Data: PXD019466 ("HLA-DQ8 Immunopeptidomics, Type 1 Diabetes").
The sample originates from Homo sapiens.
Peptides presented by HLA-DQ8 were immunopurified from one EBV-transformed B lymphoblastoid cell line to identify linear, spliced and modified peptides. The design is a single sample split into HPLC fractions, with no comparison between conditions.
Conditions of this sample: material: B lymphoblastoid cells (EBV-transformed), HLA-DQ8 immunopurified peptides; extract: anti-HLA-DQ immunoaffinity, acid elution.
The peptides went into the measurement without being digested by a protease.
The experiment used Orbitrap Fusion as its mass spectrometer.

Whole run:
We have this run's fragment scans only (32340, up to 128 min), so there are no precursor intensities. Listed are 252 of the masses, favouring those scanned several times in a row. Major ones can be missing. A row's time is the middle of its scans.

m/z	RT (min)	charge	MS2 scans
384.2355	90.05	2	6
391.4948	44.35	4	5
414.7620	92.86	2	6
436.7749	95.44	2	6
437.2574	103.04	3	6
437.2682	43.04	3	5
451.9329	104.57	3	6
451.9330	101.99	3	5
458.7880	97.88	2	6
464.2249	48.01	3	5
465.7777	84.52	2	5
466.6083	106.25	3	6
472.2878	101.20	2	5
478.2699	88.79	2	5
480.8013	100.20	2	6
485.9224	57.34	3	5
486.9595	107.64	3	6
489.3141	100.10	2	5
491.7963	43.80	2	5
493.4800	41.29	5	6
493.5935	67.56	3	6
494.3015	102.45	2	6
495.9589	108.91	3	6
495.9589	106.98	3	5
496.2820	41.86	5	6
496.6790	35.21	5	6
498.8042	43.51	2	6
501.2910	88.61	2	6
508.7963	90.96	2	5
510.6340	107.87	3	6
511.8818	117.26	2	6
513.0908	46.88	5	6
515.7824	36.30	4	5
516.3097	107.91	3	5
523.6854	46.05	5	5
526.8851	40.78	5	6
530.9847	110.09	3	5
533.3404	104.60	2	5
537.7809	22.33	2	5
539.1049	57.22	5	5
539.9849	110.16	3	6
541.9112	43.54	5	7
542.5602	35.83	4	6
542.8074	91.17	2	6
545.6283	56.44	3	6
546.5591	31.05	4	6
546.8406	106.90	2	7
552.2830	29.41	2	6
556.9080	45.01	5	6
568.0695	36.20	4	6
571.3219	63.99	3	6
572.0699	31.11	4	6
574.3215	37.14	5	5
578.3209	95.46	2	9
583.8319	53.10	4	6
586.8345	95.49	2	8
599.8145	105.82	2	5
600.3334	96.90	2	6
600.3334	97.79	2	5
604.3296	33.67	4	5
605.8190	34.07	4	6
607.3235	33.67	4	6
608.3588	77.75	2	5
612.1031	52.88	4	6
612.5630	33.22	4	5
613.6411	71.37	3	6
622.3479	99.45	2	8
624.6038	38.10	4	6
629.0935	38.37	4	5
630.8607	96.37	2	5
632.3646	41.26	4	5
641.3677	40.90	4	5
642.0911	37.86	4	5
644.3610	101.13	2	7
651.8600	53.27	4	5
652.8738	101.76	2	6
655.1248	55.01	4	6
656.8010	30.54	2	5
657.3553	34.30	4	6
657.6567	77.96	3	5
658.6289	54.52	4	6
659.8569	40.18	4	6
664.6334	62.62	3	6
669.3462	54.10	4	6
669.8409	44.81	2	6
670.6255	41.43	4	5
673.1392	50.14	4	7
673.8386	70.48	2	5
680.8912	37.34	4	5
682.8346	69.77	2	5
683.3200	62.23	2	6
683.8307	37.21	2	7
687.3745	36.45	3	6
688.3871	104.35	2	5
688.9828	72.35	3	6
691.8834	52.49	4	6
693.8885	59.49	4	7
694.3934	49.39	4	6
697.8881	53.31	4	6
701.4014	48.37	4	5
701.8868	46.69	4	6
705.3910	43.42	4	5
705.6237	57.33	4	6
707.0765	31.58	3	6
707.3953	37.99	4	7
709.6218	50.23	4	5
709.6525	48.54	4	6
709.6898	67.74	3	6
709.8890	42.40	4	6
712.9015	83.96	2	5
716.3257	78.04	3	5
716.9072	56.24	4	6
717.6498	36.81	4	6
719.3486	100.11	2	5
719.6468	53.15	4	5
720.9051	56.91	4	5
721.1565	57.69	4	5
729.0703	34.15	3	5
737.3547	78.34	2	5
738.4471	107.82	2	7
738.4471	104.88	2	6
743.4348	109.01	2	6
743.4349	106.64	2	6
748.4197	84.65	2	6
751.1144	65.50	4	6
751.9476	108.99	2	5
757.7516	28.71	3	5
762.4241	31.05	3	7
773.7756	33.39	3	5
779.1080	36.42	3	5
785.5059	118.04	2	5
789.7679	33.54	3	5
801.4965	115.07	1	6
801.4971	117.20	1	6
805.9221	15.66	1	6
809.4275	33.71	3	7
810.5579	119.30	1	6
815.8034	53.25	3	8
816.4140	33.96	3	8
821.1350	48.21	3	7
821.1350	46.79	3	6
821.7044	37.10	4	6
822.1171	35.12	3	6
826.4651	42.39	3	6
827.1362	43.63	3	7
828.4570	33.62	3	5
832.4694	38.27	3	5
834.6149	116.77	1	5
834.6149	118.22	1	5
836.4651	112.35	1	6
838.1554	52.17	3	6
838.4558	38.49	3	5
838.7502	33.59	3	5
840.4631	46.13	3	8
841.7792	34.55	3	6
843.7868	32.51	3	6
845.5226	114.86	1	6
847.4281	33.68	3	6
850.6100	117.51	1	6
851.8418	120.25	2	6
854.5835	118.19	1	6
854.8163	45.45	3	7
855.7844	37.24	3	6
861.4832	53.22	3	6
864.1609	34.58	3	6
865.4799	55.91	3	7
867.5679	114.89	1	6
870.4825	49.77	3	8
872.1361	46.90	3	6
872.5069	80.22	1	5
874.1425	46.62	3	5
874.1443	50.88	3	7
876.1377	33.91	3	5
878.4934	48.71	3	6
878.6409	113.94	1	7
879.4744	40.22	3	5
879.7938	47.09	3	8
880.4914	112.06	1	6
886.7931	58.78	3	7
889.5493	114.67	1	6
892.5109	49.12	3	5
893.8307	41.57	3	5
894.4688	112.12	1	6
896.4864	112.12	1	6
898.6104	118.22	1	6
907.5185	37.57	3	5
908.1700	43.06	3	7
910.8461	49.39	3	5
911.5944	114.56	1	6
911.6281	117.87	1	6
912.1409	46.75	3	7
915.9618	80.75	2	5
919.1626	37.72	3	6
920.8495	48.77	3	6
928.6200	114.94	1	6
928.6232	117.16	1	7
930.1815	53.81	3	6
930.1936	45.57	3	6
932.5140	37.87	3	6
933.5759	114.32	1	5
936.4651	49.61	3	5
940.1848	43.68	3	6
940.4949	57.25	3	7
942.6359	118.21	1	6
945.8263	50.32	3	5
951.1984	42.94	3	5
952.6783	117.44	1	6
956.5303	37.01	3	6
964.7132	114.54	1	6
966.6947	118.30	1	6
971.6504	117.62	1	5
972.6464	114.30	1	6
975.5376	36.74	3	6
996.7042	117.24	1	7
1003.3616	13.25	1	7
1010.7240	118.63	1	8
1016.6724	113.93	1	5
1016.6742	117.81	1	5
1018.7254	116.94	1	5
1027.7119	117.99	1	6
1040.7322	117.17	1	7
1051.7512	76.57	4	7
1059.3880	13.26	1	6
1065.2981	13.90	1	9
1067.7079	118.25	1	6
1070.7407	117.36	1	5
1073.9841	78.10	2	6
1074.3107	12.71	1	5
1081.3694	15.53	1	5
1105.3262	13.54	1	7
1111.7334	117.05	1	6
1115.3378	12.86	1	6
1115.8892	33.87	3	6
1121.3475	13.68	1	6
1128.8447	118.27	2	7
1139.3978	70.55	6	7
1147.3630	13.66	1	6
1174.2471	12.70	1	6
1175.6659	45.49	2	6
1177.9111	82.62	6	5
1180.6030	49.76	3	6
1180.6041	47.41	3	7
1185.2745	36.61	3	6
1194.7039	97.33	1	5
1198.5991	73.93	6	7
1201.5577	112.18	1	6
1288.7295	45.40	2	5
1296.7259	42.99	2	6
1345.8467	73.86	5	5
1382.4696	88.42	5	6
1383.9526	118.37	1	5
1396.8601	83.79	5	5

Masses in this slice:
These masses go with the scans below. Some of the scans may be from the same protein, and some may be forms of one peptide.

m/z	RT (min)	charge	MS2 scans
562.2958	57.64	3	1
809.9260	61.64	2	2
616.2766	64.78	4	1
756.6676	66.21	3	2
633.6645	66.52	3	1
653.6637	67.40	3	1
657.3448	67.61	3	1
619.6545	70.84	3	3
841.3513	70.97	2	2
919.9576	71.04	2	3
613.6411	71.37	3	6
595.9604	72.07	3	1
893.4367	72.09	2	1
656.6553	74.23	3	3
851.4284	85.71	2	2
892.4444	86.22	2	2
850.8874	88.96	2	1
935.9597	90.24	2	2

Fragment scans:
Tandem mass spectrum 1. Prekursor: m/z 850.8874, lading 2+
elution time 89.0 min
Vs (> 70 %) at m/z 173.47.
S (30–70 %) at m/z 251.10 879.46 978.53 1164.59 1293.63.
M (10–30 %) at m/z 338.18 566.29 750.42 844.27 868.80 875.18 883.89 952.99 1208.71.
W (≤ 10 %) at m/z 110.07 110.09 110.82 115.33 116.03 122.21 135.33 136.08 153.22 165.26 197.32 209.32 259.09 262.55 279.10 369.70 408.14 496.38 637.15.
Top candidate: DYEEGEVEALLDRY
Certainty: 99%
Also possible: none
Source protein: 5-hydroxymethyl-dUMP N-hydrolase (DNPH1, O43598)
Assignments: 136.08 (imm. Y), 251.10 (a2), 259.09 (internal EE), 279.10 (b2), 338.18 (y2), 408.14 (b3), 566.29 (y4), 750.42 (y6), 879.46 (y7), 978.53 (y8), 1164.59 (y10), 1293.63 (y11)

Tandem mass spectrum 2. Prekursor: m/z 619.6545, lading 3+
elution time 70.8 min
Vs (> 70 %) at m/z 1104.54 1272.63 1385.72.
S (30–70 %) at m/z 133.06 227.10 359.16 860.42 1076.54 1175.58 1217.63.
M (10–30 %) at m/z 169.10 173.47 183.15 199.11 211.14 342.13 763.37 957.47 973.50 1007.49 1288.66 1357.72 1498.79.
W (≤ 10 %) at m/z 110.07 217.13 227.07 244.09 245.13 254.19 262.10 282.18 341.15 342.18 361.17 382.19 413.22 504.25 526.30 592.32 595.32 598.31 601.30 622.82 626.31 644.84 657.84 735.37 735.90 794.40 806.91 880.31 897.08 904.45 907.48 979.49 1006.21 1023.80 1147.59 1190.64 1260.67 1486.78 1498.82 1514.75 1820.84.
Top candidate: IPPFHPFHPFPALPEN
Certainty: 99%
Also possible: none
Source protein: Amyloid beta precursor like protein 2 (APLP2, Q06481)
Assignments: 110.07 (imm. H), 133.06 (y1), 183.15 (a2), 211.14 (b2), 244.09 (y2-H2O), 262.10 (y2), 282.18 (internal PAL), 341.15 (y3-H2O), 342.13 (y3-NH3), 342.18 (internal PPF), 359.16 (y3), 382.19 (internal PFH), 413.22 (internal PFPA), 526.30 (internal PFPAL), 592.32 (b5), 626.31 (internal PFHPF), 657.84 (b11(2+)), 763.37 (internal PFHPFH), 973.50 (b8), 1217.63 (b10), 1357.72 (a12), 1385.72 (b12), 1498.79 (b13)

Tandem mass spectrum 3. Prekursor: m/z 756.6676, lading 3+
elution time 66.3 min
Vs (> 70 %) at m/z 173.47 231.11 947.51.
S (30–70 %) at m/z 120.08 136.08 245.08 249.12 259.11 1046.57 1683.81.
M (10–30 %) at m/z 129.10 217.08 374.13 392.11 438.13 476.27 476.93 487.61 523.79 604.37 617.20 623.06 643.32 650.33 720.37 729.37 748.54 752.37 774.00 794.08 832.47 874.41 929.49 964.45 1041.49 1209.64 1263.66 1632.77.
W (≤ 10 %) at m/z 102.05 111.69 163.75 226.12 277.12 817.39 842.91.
Top candidate: EFDEDEM[Oxidation]FYVDLDKKETV
Certainty: 99%
Also possible: none
Source protein: HLA class II histocompatibility antigen, DP alpha 1 chain (HLA-DPA1, P20036)
Assignments: 102.05 (a1), 120.08 (imm. F), 136.08 (imm. Y), 217.08 (internal DE-CO), 245.08 (internal DE), 249.12 (a2), 259.11 (b2-H2O), 277.12 (b2), 374.13 (b3-H2O), 392.11 (internal DEM[Oxidation]), 476.27 (y4), 523.79 (y9(2+)), 604.37 (y5), 720.37 (y12-CH4SO(2+)), 752.37 (y12(2+)), 832.47 (y7), 874.41 (y14(2+)), 929.49 (y8-H2O), 947.51 (y8), 1046.57 (y9), 1209.64 (y10), 1632.77 (y13), 1683.81 (y14-CH4SO)

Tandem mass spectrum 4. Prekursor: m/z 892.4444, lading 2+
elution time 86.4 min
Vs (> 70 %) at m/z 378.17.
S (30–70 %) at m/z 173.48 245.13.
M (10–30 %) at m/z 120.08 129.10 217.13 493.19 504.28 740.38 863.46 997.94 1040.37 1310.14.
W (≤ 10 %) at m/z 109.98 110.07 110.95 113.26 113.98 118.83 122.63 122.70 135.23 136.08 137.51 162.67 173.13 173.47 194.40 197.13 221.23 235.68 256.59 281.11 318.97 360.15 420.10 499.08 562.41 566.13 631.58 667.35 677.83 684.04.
Top candidate: FIKDYPVVSIEDPFD
Certainty: 90%
Also possible: none
Source protein: Alpha-enolase (ENO1, P06733)
Assignments: 120.08 (imm. F), 136.08 (imm. Y), 281.11 (y2), 360.15 (y3-H2O), 378.17 (y3), 493.19 (y4), 504.28 (b4), 667.35 (b5), 863.46 (b7)

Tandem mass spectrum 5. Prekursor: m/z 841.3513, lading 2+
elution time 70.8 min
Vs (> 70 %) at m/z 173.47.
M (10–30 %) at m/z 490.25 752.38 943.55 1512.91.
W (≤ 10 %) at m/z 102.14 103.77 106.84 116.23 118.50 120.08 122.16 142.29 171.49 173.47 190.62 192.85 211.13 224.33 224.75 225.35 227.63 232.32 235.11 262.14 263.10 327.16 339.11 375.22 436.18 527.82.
Top candidate: FDEDEM[Oxidation]FYVDLDK
Certainty: 90%
Also possible: none
Source protein: HLA class II histocompatibility antigen, DP alpha 1 chain (HLA-DPA1, P20036)
Assignments: 120.08 (imm. F), 235.11 (a2), 262.14 (y2), 263.10 (b2), 375.22 (y3), 490.25 (y4), 752.38 (y6)

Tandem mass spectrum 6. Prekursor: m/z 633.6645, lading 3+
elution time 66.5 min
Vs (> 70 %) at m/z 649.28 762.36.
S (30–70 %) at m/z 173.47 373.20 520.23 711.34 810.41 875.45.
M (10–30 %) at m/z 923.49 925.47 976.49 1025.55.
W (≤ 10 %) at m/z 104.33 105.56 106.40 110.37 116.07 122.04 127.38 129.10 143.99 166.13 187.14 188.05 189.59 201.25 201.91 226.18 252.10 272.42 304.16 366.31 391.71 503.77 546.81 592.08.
Top candidate: GPVREGDVLTLLESERE
Certainty: 99%
Also possible: none
Source protein: Small ribosomal subunit protein eS28 (RPS28, P62857)
Assignments: 304.16 (y2), 503.77 (b10-H2O(2+)), 520.23 (y4), 649.28 (y5), 711.34 (b7), 762.36 (y6), 810.41 (b8), 875.45 (y7), 923.49 (b9), 976.49 (y8)

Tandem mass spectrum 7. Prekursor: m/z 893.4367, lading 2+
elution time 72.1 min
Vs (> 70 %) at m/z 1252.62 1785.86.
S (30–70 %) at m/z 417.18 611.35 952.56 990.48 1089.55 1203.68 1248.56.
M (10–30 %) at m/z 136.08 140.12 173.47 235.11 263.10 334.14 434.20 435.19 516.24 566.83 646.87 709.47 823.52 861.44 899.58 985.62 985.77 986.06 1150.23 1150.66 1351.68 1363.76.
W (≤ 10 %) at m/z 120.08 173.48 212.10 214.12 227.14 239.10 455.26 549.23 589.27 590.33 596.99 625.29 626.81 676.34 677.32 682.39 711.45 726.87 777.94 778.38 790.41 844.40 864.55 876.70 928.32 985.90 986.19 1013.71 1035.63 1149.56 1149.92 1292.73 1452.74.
Top candidate: DFATVYVEAIKDSGRD
Certainty: 99%
Also possible: none
Source protein: Apolipoprotein A-I (APOA1, P15497, Bos taurus), a common contaminant
Assignments: 120.08 (imm. F), 136.08 (imm. Y), 235.11 (a2), 263.10 (b2), 334.14 (b3), 417.18 (b4-H2O), 434.20 (y4), 435.19 (b4), 516.24 (b5-H2O), 549.23 (y5), 626.81 (y11(2+)), 676.34 (y12(2+)), 677.32 (y6), 726.87 (y13(2+)), 778.38 (b7-H2O), 790.41 (y7), 861.44 (y8), 990.48 (y9), 1089.55 (y10), 1252.62 (y11), 1351.68 (y12), 1452.74 (y13), 1785.86 (p)

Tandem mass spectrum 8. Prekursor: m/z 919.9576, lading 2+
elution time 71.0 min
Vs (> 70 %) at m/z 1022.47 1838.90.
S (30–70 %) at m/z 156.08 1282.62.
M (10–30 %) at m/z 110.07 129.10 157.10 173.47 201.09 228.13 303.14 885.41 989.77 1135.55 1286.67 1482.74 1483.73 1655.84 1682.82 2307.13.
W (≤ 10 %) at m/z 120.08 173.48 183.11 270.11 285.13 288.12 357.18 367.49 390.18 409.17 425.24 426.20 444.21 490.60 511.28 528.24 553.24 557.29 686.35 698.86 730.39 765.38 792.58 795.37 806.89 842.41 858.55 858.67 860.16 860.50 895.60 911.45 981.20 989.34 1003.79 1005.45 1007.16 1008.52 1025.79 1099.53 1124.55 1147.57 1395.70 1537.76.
Top candidate: GVAESLFLPRTDYSFH
Certainty: 99%
Also possible: none
Source protein: HLA class II histocompatibility antigen, DP alpha 1 chain (HLA-DPA1, P20036)
Assignments: 110.07 (imm. H), 120.08 (imm. F), 129.10 (a2), 156.08 (y1), 157.10 (b2), 201.09 (internal AE), 228.13 (b3), 270.11 (internal AES-H2O), 285.13 (y2-H2O), 288.12 (internal AES), 303.14 (y2), 357.18 (b4), 390.18 (y3), 426.20 (b5-H2O), 444.21 (b5), 553.24 (y4), 557.29 (b6), 686.35 (b7-H2O), 842.41 (b15(2+)), 911.45 (p-NH3(2+)), 1022.47 (y8), 1135.55 (y9), 1282.62 (y10), 1286.67 (b12), 1395.70 (y11), 1482.74 (y12), 1682.82 (y14), 1838.90 (p)

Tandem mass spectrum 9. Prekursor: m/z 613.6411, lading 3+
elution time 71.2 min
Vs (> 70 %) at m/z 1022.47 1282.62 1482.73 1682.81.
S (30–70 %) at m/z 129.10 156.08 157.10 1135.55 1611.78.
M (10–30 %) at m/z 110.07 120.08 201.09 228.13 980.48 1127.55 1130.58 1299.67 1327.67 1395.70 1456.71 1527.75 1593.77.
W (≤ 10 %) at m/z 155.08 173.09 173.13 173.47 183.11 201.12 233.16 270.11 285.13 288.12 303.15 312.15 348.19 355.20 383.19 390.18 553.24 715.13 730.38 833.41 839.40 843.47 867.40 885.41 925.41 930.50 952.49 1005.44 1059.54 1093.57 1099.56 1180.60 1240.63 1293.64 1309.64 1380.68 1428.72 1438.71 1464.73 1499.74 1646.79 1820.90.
The same neutral mass as scan 8, at another charge and at about the same time. The peaks in common include that scan's y3, y4, y8, y9, y10, y11, y12 and y14.
Top candidate: GVAESLFLPRTDYSFH
Certainty: 99%
Also possible: none
Source protein: HLA class II histocompatibility antigen, DP alpha 1 chain (HLA-DPA1, P20036)
Assignments: 110.07 (imm. H), 120.08 (imm. F), 129.10 (a2), 156.08 (y1), 157.10 (b2), 173.09 (internal AE-CO), 173.13 (internal SL-CO), 183.11 (internal SL-H2O), 201.09 (internal AE), 201.12 (internal SL), 228.13 (b3), 270.11 (internal AES-H2O), 285.13 (y2-H2O), 288.12 (internal AES), 303.15 (y2), 348.19 (internal SLF), 390.18 (y3), 553.24 (y4), 833.41 (b15-H2O(2+)), 925.41 (y7), 1005.44 (y8-NH3), 1022.47 (y8), 1135.55 (y9), 1282.62 (y10), 1395.70 (y11), 1464.73 (y12-H2O), 1482.73 (y12), 1593.77 (y13-H2O), 1611.78 (y13), 1682.81 (y14)

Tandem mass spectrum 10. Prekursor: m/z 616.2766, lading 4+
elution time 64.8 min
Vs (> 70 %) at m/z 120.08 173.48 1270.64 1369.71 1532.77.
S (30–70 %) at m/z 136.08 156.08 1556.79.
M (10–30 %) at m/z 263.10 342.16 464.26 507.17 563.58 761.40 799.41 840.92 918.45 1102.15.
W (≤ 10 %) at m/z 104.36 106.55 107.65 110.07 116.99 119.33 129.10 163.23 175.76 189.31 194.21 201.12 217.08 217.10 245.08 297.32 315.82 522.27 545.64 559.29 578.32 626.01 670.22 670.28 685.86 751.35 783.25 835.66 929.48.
Relative to scan 5, the neutral mass is about 780.39 Da heavier. Recurring here: scan 5's b2. Moved by the same mass: scan 5's y4 to 1270.64 (y10 here), y6 to 1532.77 (y12 here).
Top candidate: FDEDEM[Oxidation]FYVDLDKKETVWH
Certainty: 99%
Also possible: none
Source protein: HLA class II histocompatibility antigen, DP alpha 1 chain (HLA-DPA1, P20036)
Assignments: 110.07 (imm. H), 120.08 (imm. F), 136.08 (imm. Y), 156.08 (y1), 201.12 (internal TV), 217.08 (internal DE-CO), 245.08 (internal DE), 263.10 (b2), 342.16 (y2), 464.26 (y7(2+)), 507.17 (b4), 578.32 (y9(2+)), 783.25 (b6), 799.41 (y6), 1270.64 (y10), 1369.71 (y11), 1532.77 (y12)

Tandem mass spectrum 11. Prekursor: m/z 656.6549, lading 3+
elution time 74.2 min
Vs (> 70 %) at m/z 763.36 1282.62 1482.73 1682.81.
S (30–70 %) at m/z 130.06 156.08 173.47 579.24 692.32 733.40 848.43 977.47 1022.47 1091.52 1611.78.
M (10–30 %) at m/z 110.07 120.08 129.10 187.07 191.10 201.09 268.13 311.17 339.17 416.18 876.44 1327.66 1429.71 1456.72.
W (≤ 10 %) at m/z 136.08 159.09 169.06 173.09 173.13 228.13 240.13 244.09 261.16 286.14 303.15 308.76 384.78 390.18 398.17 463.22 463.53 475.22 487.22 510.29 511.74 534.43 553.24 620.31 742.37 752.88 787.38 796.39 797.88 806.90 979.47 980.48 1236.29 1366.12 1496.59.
Relative to scan 9, this peptide measures about 129.04 Da heavier. The peaks in common include scan 9's y2, y3, y4, y8, y10, y12, y13 and y14. Moved by the same mass: scan 9's b2 to 286.14 (b3 here).
Top candidate: EGVAESLFLPRTDYSFH
Certainty: 99%
Also possible: none
Source protein: HLA class II histocompatibility antigen, DP alpha 1 chain (HLA-DPA1, P20036)
Assignments: 110.07 (imm. H), 120.08 (imm. F), 136.08 (imm. Y), 156.08 (y1), 169.06 (b2-H2O), 173.09 (internal AE-CO), 187.07 (b2), 201.09 (internal AE), 228.13 (internal GVA), 261.16 (internal LF), 268.13 (b3-H2O), 286.14 (b3), 303.15 (y2), 339.17 (b4-H2O), 390.18 (y3), 398.17 (internal YSF), 463.22 (y7(2+)), 511.74 (y8(2+)), 553.24 (y4), 797.88 (y13-NH3(2+)), 1022.47 (y8), 1282.62 (y10), 1482.73 (y12), 1611.78 (y13), 1682.81 (y14)

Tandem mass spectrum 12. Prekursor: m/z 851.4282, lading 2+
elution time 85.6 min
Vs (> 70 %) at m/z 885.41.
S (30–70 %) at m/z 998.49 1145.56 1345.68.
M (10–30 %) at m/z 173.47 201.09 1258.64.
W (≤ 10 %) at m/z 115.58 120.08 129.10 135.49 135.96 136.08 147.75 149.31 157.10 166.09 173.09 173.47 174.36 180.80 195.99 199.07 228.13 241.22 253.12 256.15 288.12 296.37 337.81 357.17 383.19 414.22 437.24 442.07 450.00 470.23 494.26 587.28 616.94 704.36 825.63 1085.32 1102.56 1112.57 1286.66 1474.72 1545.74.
Against scan 8, this peptide measures about 137.06 Da lighter. Recurring here: scan 8's b2, b3, b4 and b12. Shifted by that mass: that scan's y2 to 166.09 (y1 here), y3 to 253.12 (y2 here), y8 to 885.41 (y7 here), y9 to 998.49 (y8 here), y10 to 1145.56 (y9 here).
Top candidate: GVAESLFLPRTDYSF
Certainty: 99%
Also possible: none
Source protein: HLA class II histocompatibility antigen, DP alpha 1 chain (HLA-DPA1, P20036)
Assignments: 120.08 (imm. F), 129.10 (a2), 136.08 (imm. Y), 157.10 (b2), 166.09 (y1), 173.09 (internal AE-CO), 201.09 (internal AE), 228.13 (b3), 253.12 (y2), 288.12 (internal AES), 357.17 (b4), 470.23 (internal PRTD), 704.36 (b7), 885.41 (y7), 998.49 (y8), 1145.56 (y9), 1258.64 (y10), 1286.66 (b12), 1345.68 (y11), 1474.72 (y12), 1545.74 (y13)

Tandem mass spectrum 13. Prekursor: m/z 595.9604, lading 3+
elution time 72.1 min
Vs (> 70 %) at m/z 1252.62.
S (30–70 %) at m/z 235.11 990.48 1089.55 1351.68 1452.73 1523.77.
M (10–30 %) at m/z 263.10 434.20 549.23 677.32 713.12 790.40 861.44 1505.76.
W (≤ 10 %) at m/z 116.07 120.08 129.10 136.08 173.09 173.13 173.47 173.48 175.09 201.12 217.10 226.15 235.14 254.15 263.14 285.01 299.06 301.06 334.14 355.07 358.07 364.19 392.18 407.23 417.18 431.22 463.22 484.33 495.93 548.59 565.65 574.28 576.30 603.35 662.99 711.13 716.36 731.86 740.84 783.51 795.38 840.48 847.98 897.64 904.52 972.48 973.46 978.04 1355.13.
The same neutral mass as scan 7, at another charge and at about the same time. The peaks in common include scan 7's y6, y7, y8, y9, y10, y11, y12 and y13.
Top candidate: DFATVYVEAIKDSGRD
Certainty: 99%
Also possible: none
Source protein: Apolipoprotein A-I (APOA1, P15497, Bos taurus), a common contaminant
Assignments: 120.08 (imm. F), 136.08 (imm. Y), 173.09 (internal AT), 173.13 (internal TV-CO), 201.12 (internal TV), 235.11 (a2), 235.14 (internal VY-CO), 263.10 (b2), 263.14 (internal VY), 334.14 (b3), 364.19 (internal TVY), 392.18 (internal YVE), 417.18 (b4-H2O), 431.22 (y8(2+)), 434.20 (y4), 463.22 (internal YVEA), 549.23 (y5), 677.32 (y6), 790.40 (y7), 861.44 (y8), 972.48 (y9-H2O), 973.46 (y9-NH3), 990.48 (y9), 1089.55 (y10), 1252.62 (y11), 1351.68 (y12), 1452.73 (y13), 1505.76 (y14-H2O), 1523.77 (y14)

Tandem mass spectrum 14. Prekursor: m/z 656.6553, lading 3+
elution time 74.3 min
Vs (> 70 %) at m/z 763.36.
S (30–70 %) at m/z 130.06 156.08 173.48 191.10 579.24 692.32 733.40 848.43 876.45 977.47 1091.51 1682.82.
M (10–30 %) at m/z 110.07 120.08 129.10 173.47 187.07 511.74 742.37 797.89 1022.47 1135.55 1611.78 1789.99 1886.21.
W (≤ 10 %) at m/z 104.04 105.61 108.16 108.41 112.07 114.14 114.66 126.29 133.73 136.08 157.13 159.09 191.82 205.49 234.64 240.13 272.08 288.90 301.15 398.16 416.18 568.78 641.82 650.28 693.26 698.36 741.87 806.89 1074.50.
The same precursor as scan 11 and at about the same time. The peaks in common include scan 11's b2, y1, y8, y8(2+), y13 and y14.
Top candidate: EGVAESLFLPRTDYSFH
Certainty: 99%
Also possible: none
Source protein: HLA class II histocompatibility antigen, DP alpha 1 chain (HLA-DPA1, P20036)
Assignments: 110.07 (imm. H), 120.08 (imm. F), 136.08 (imm. Y), 156.08 (y1), 187.07 (b2), 511.74 (y8(2+)), 641.82 (y10(2+)), 698.36 (y11(2+)), 741.87 (y12(2+)), 1022.47 (y8), 1135.55 (y9), 1611.78 (y13), 1682.82 (y14)

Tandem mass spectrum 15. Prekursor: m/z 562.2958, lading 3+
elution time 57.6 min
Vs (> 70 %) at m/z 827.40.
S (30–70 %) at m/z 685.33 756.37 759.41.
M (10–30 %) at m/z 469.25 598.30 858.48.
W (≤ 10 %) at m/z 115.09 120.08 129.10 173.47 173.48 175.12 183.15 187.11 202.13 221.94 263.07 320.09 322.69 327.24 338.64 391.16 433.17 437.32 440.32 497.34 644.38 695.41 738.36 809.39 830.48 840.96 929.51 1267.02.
Top candidate: KVVIGM[Oxidation]DVAASEFFR
Certainty: 99%
Also possible: none
Source protein: Alpha-enolase (ENO1, P06733)
Assignments: 120.08 (imm. F), 175.12 (y1), 263.07 (internal M[Oxidation]D), 320.09 (internal GM[Oxidation]D), 322.69 (b6(2+)), 327.24 (b3), 433.17 (internal IGM[Oxidation]D), 440.32 (b4), 469.25 (y3), 497.34 (b5), 598.30 (y4), 644.38 (b6), 685.33 (y5), 695.41 (b7-CH4SO), 738.36 (y6-H2O), 756.37 (y6), 759.41 (b7), 809.39 (y7-H2O), 827.40 (y7), 830.48 (a8), 858.48 (b8), 929.51 (b9)

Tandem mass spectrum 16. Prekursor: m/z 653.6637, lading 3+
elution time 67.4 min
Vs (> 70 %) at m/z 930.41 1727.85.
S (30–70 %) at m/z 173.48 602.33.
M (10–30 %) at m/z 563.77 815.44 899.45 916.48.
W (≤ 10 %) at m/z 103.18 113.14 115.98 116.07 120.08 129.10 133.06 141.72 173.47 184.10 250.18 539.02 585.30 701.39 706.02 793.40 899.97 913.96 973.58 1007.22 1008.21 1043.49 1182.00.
Top candidate: FNRYSFDITNVVRDVN
Certainty: 90%
Also possible: none
Source protein: Beta-mannosidase (MANBA, O00462)
Assignments: 120.08 (imm. F), 133.06 (y1), 563.77 (b9-H2O(2+)), 585.30 (y5-NH3), 602.33 (y5), 701.39 (y6), 815.44 (y7), 899.45 (y8-NH3), 913.96 (b15(2+)), 916.48 (y8), 930.41 (b7), 1043.49 (b8), 1727.85 (b14)

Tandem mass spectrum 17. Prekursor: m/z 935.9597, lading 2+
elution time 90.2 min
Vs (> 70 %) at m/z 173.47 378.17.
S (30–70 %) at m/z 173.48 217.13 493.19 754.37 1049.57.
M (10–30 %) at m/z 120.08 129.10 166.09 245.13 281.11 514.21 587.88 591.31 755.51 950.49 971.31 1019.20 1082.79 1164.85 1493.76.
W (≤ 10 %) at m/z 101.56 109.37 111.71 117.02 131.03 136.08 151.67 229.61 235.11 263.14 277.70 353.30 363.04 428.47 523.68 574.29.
Compared with scan 4, this peptide measures about 87.03 Da heavier. Shared peaks include that scan's y2, y3 and y4. Moved by the same mass: scan 4's b4 to 591.31 (b5 here), b5 to 754.37 (b6 here), b7 to 950.49 (b8 here).
Top candidate: SFIKDYPVVSIEDPFD
Certainty: 99%
Also possible: none
Source protein: Alpha-enolase (ENO1, P06733)
Assignments: 120.08 (imm. F), 136.08 (imm. Y), 217.13 (internal PF-CO), 235.11 (b2), 245.13 (internal PF), 281.11 (y2), 378.17 (y3), 493.19 (y4), 574.29 (b5-NH3), 591.31 (b5), 754.37 (b6), 950.49 (b8), 1049.57 (b9), 1493.76 (b13)

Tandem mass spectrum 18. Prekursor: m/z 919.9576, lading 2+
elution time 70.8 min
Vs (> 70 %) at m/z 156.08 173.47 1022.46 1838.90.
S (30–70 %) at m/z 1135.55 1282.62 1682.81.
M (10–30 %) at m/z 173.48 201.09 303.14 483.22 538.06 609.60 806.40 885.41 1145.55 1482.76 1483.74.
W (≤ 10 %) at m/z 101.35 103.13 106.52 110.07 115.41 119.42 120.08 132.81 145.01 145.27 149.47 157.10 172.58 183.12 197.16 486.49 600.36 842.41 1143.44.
The same precursor as scan 8 and at about the same time. The peaks in common include scan 8's b15(2+), y1, y2, y8, y9, y10, y12 and y14.
Top candidate: GVAESLFLPRTDYSFH
Certainty: 99%
Also possible: none
Source protein: HLA class II histocompatibility antigen, DP alpha 1 chain (HLA-DPA1, P20036)
Assignments: 110.07 (imm. H), 120.08 (imm. F), 156.08 (y1), 157.10 (b2), 201.09 (internal AE), 303.14 (y2), 806.40 (y13(2+)), 842.41 (b15(2+)), 1022.46 (y8), 1135.55 (y9), 1282.62 (y10), 1482.76 (y12), 1682.81 (y14), 1838.90 (p)

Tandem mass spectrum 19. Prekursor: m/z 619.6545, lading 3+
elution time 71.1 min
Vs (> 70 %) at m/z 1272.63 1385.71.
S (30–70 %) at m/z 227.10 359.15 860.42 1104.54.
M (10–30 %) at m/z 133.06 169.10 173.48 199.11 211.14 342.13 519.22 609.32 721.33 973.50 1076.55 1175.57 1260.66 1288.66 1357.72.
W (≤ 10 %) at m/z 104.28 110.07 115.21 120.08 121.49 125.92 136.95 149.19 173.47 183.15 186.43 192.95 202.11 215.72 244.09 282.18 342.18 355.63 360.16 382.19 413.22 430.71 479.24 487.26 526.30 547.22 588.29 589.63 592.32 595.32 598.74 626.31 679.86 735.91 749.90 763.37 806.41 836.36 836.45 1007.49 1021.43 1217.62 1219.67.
The same precursor as scan 2 and at about the same time. Recurring here: that scan's b2, b5, b8, b10, b12, y1 and y3.
Top candidate: IPPFHPFHPFPALPEN
Certainty: 99%
Also possible: none
Source protein: Amyloid beta precursor like protein 2 (APLP2, Q06481)
Assignments: 110.07 (imm. H), 120.08 (imm. F), 133.06 (y1), 183.15 (a2), 211.14 (b2), 244.09 (y2-H2O), 282.18 (internal PAL), 342.13 (y3-NH3), 342.18 (internal PPF), 359.15 (y3), 382.19 (internal PFH), 413.22 (internal PFPA), 479.24 (internal PPFH), 487.26 (b8(2+)), 592.32 (b5), 609.32 (b10(2+)), 626.31 (internal PFHPF), 749.90 (b13(2+)), 763.37 (internal PFHPFH), 836.45 (b7), 973.50 (b8), 1217.62 (b10), 1357.72 (a12), 1385.71 (b12)

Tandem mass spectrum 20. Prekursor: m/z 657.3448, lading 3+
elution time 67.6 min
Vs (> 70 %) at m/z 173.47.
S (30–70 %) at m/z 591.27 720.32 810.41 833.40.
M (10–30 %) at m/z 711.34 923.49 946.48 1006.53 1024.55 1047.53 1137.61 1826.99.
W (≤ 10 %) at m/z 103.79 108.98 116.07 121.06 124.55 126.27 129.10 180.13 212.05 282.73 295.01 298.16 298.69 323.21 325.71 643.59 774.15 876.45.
Compared with scan 6, this peptide measures about 71.04 Da heavier. Shared peaks include scan 6's b7, b8 and b9. Shifted by that mass: that scan's y4 to 591.27 (y5 here), y5 to 720.32 (y6 here), y6 to 833.40 (y7 here), y7 to 946.48 (y8 here), y8 to 1047.53 (y9 here).
Top candidate: GPVREGDVLTLLESEREA
Certainty: 90%
Also possible: none
Source protein: Small ribosomal subunit protein eS28 (RPS28, P62857)
Assignments: 591.27 (y5), 711.34 (b7), 720.32 (y6), 810.41 (b8), 833.40 (y7), 923.49 (b9), 946.48 (y8), 1006.53 (b10-H2O), 1024.55 (b10), 1047.53 (y9)

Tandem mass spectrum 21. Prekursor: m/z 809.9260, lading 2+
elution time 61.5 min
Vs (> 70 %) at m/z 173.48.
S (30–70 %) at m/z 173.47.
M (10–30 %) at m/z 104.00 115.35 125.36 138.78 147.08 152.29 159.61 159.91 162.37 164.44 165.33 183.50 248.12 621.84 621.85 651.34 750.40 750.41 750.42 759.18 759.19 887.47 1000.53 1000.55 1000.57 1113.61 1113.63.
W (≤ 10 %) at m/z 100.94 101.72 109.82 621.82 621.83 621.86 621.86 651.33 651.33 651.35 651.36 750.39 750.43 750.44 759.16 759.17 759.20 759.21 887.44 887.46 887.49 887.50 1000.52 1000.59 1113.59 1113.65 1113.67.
Top candidate: ISLEHAVHIIEETQ
Certainty: 98%
Also possible: none
Source protein: Semaphorin-4D (SEMA4D, Q92854)
Assignments: 147.08 (y1), 248.12 (y2), 621.85 (b11(2+)), 651.34 (b6), 750.42 (b7), 887.47 (b8), 1000.55 (b9), 1113.65 (b10)

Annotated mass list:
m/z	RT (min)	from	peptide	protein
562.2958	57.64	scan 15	KVVIGM[Oxidation]DVAASEFFR	ENO1
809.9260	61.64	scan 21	ISLEHAVHIIEETQ	SEMA4D
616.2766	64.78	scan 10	FDEDEM[Oxidation]FYVDLDKKETVWH	HLA-DPA1
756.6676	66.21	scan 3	EFDEDEM[Oxidation]FYVDLDKKETV	HLA-DPA1
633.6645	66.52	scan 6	GPVREGDVLTLLESERE	RPS28
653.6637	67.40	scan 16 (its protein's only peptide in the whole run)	FNRYSFDITNVVRDVN	MANBA (rests on one peptide)
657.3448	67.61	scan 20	GPVREGDVLTLLESEREA	RPS28
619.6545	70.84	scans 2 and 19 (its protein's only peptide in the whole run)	IPPFHPFHPFPALPEN	APLP2 (rests on one peptide)
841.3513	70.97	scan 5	FDEDEM[Oxidation]FYVDLDK	HLA-DPA1
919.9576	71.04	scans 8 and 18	GVAESLFLPRTDYSFH	HLA-DPA1
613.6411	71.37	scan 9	GVAESLFLPRTDYSFH	HLA-DPA1
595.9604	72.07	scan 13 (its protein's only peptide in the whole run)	DFATVYVEAIKDSGRD	APOA1 of Bos taurus, a contaminant (rests on one peptide)
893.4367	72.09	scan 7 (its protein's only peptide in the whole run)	DFATVYVEAIKDSGRD	APOA1 of Bos taurus, a contaminant (rests on one peptide)
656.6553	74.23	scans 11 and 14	EGVAESLFLPRTDYSFH	HLA-DPA1
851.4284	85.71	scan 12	GVAESLFLPRTDYSF	HLA-DPA1
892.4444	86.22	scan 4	FIKDYPVVSIEDPFD	ENO1
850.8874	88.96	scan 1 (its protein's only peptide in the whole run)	DYEEGEVEALLDRY	DNPH1 (rests on one peptide)
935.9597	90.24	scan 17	SFIKDYPVVSIEDPFD	ENO1

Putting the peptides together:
- Scans 3, 5, 8, 9, 10, 11, 12, 14 and 18: 6 peptides of HLA class II histocompatibility antigen, DP alpha 1 chain (HLA-DPA1, P20036). These scans cover residues 56-75 and 161-177 of its 260 residues.
- Scans 4, 15 and 17: 3 peptides of Alpha-enolase (ENO1, P06733). These scans cover residues 239-253 and 282-297 of its 434 residues.
- Scans 6 and 20: 2 peptides of Small ribosomal subunit protein eS28 (RPS28, P62857). These scans cover residues 48-65 of its 69 residues.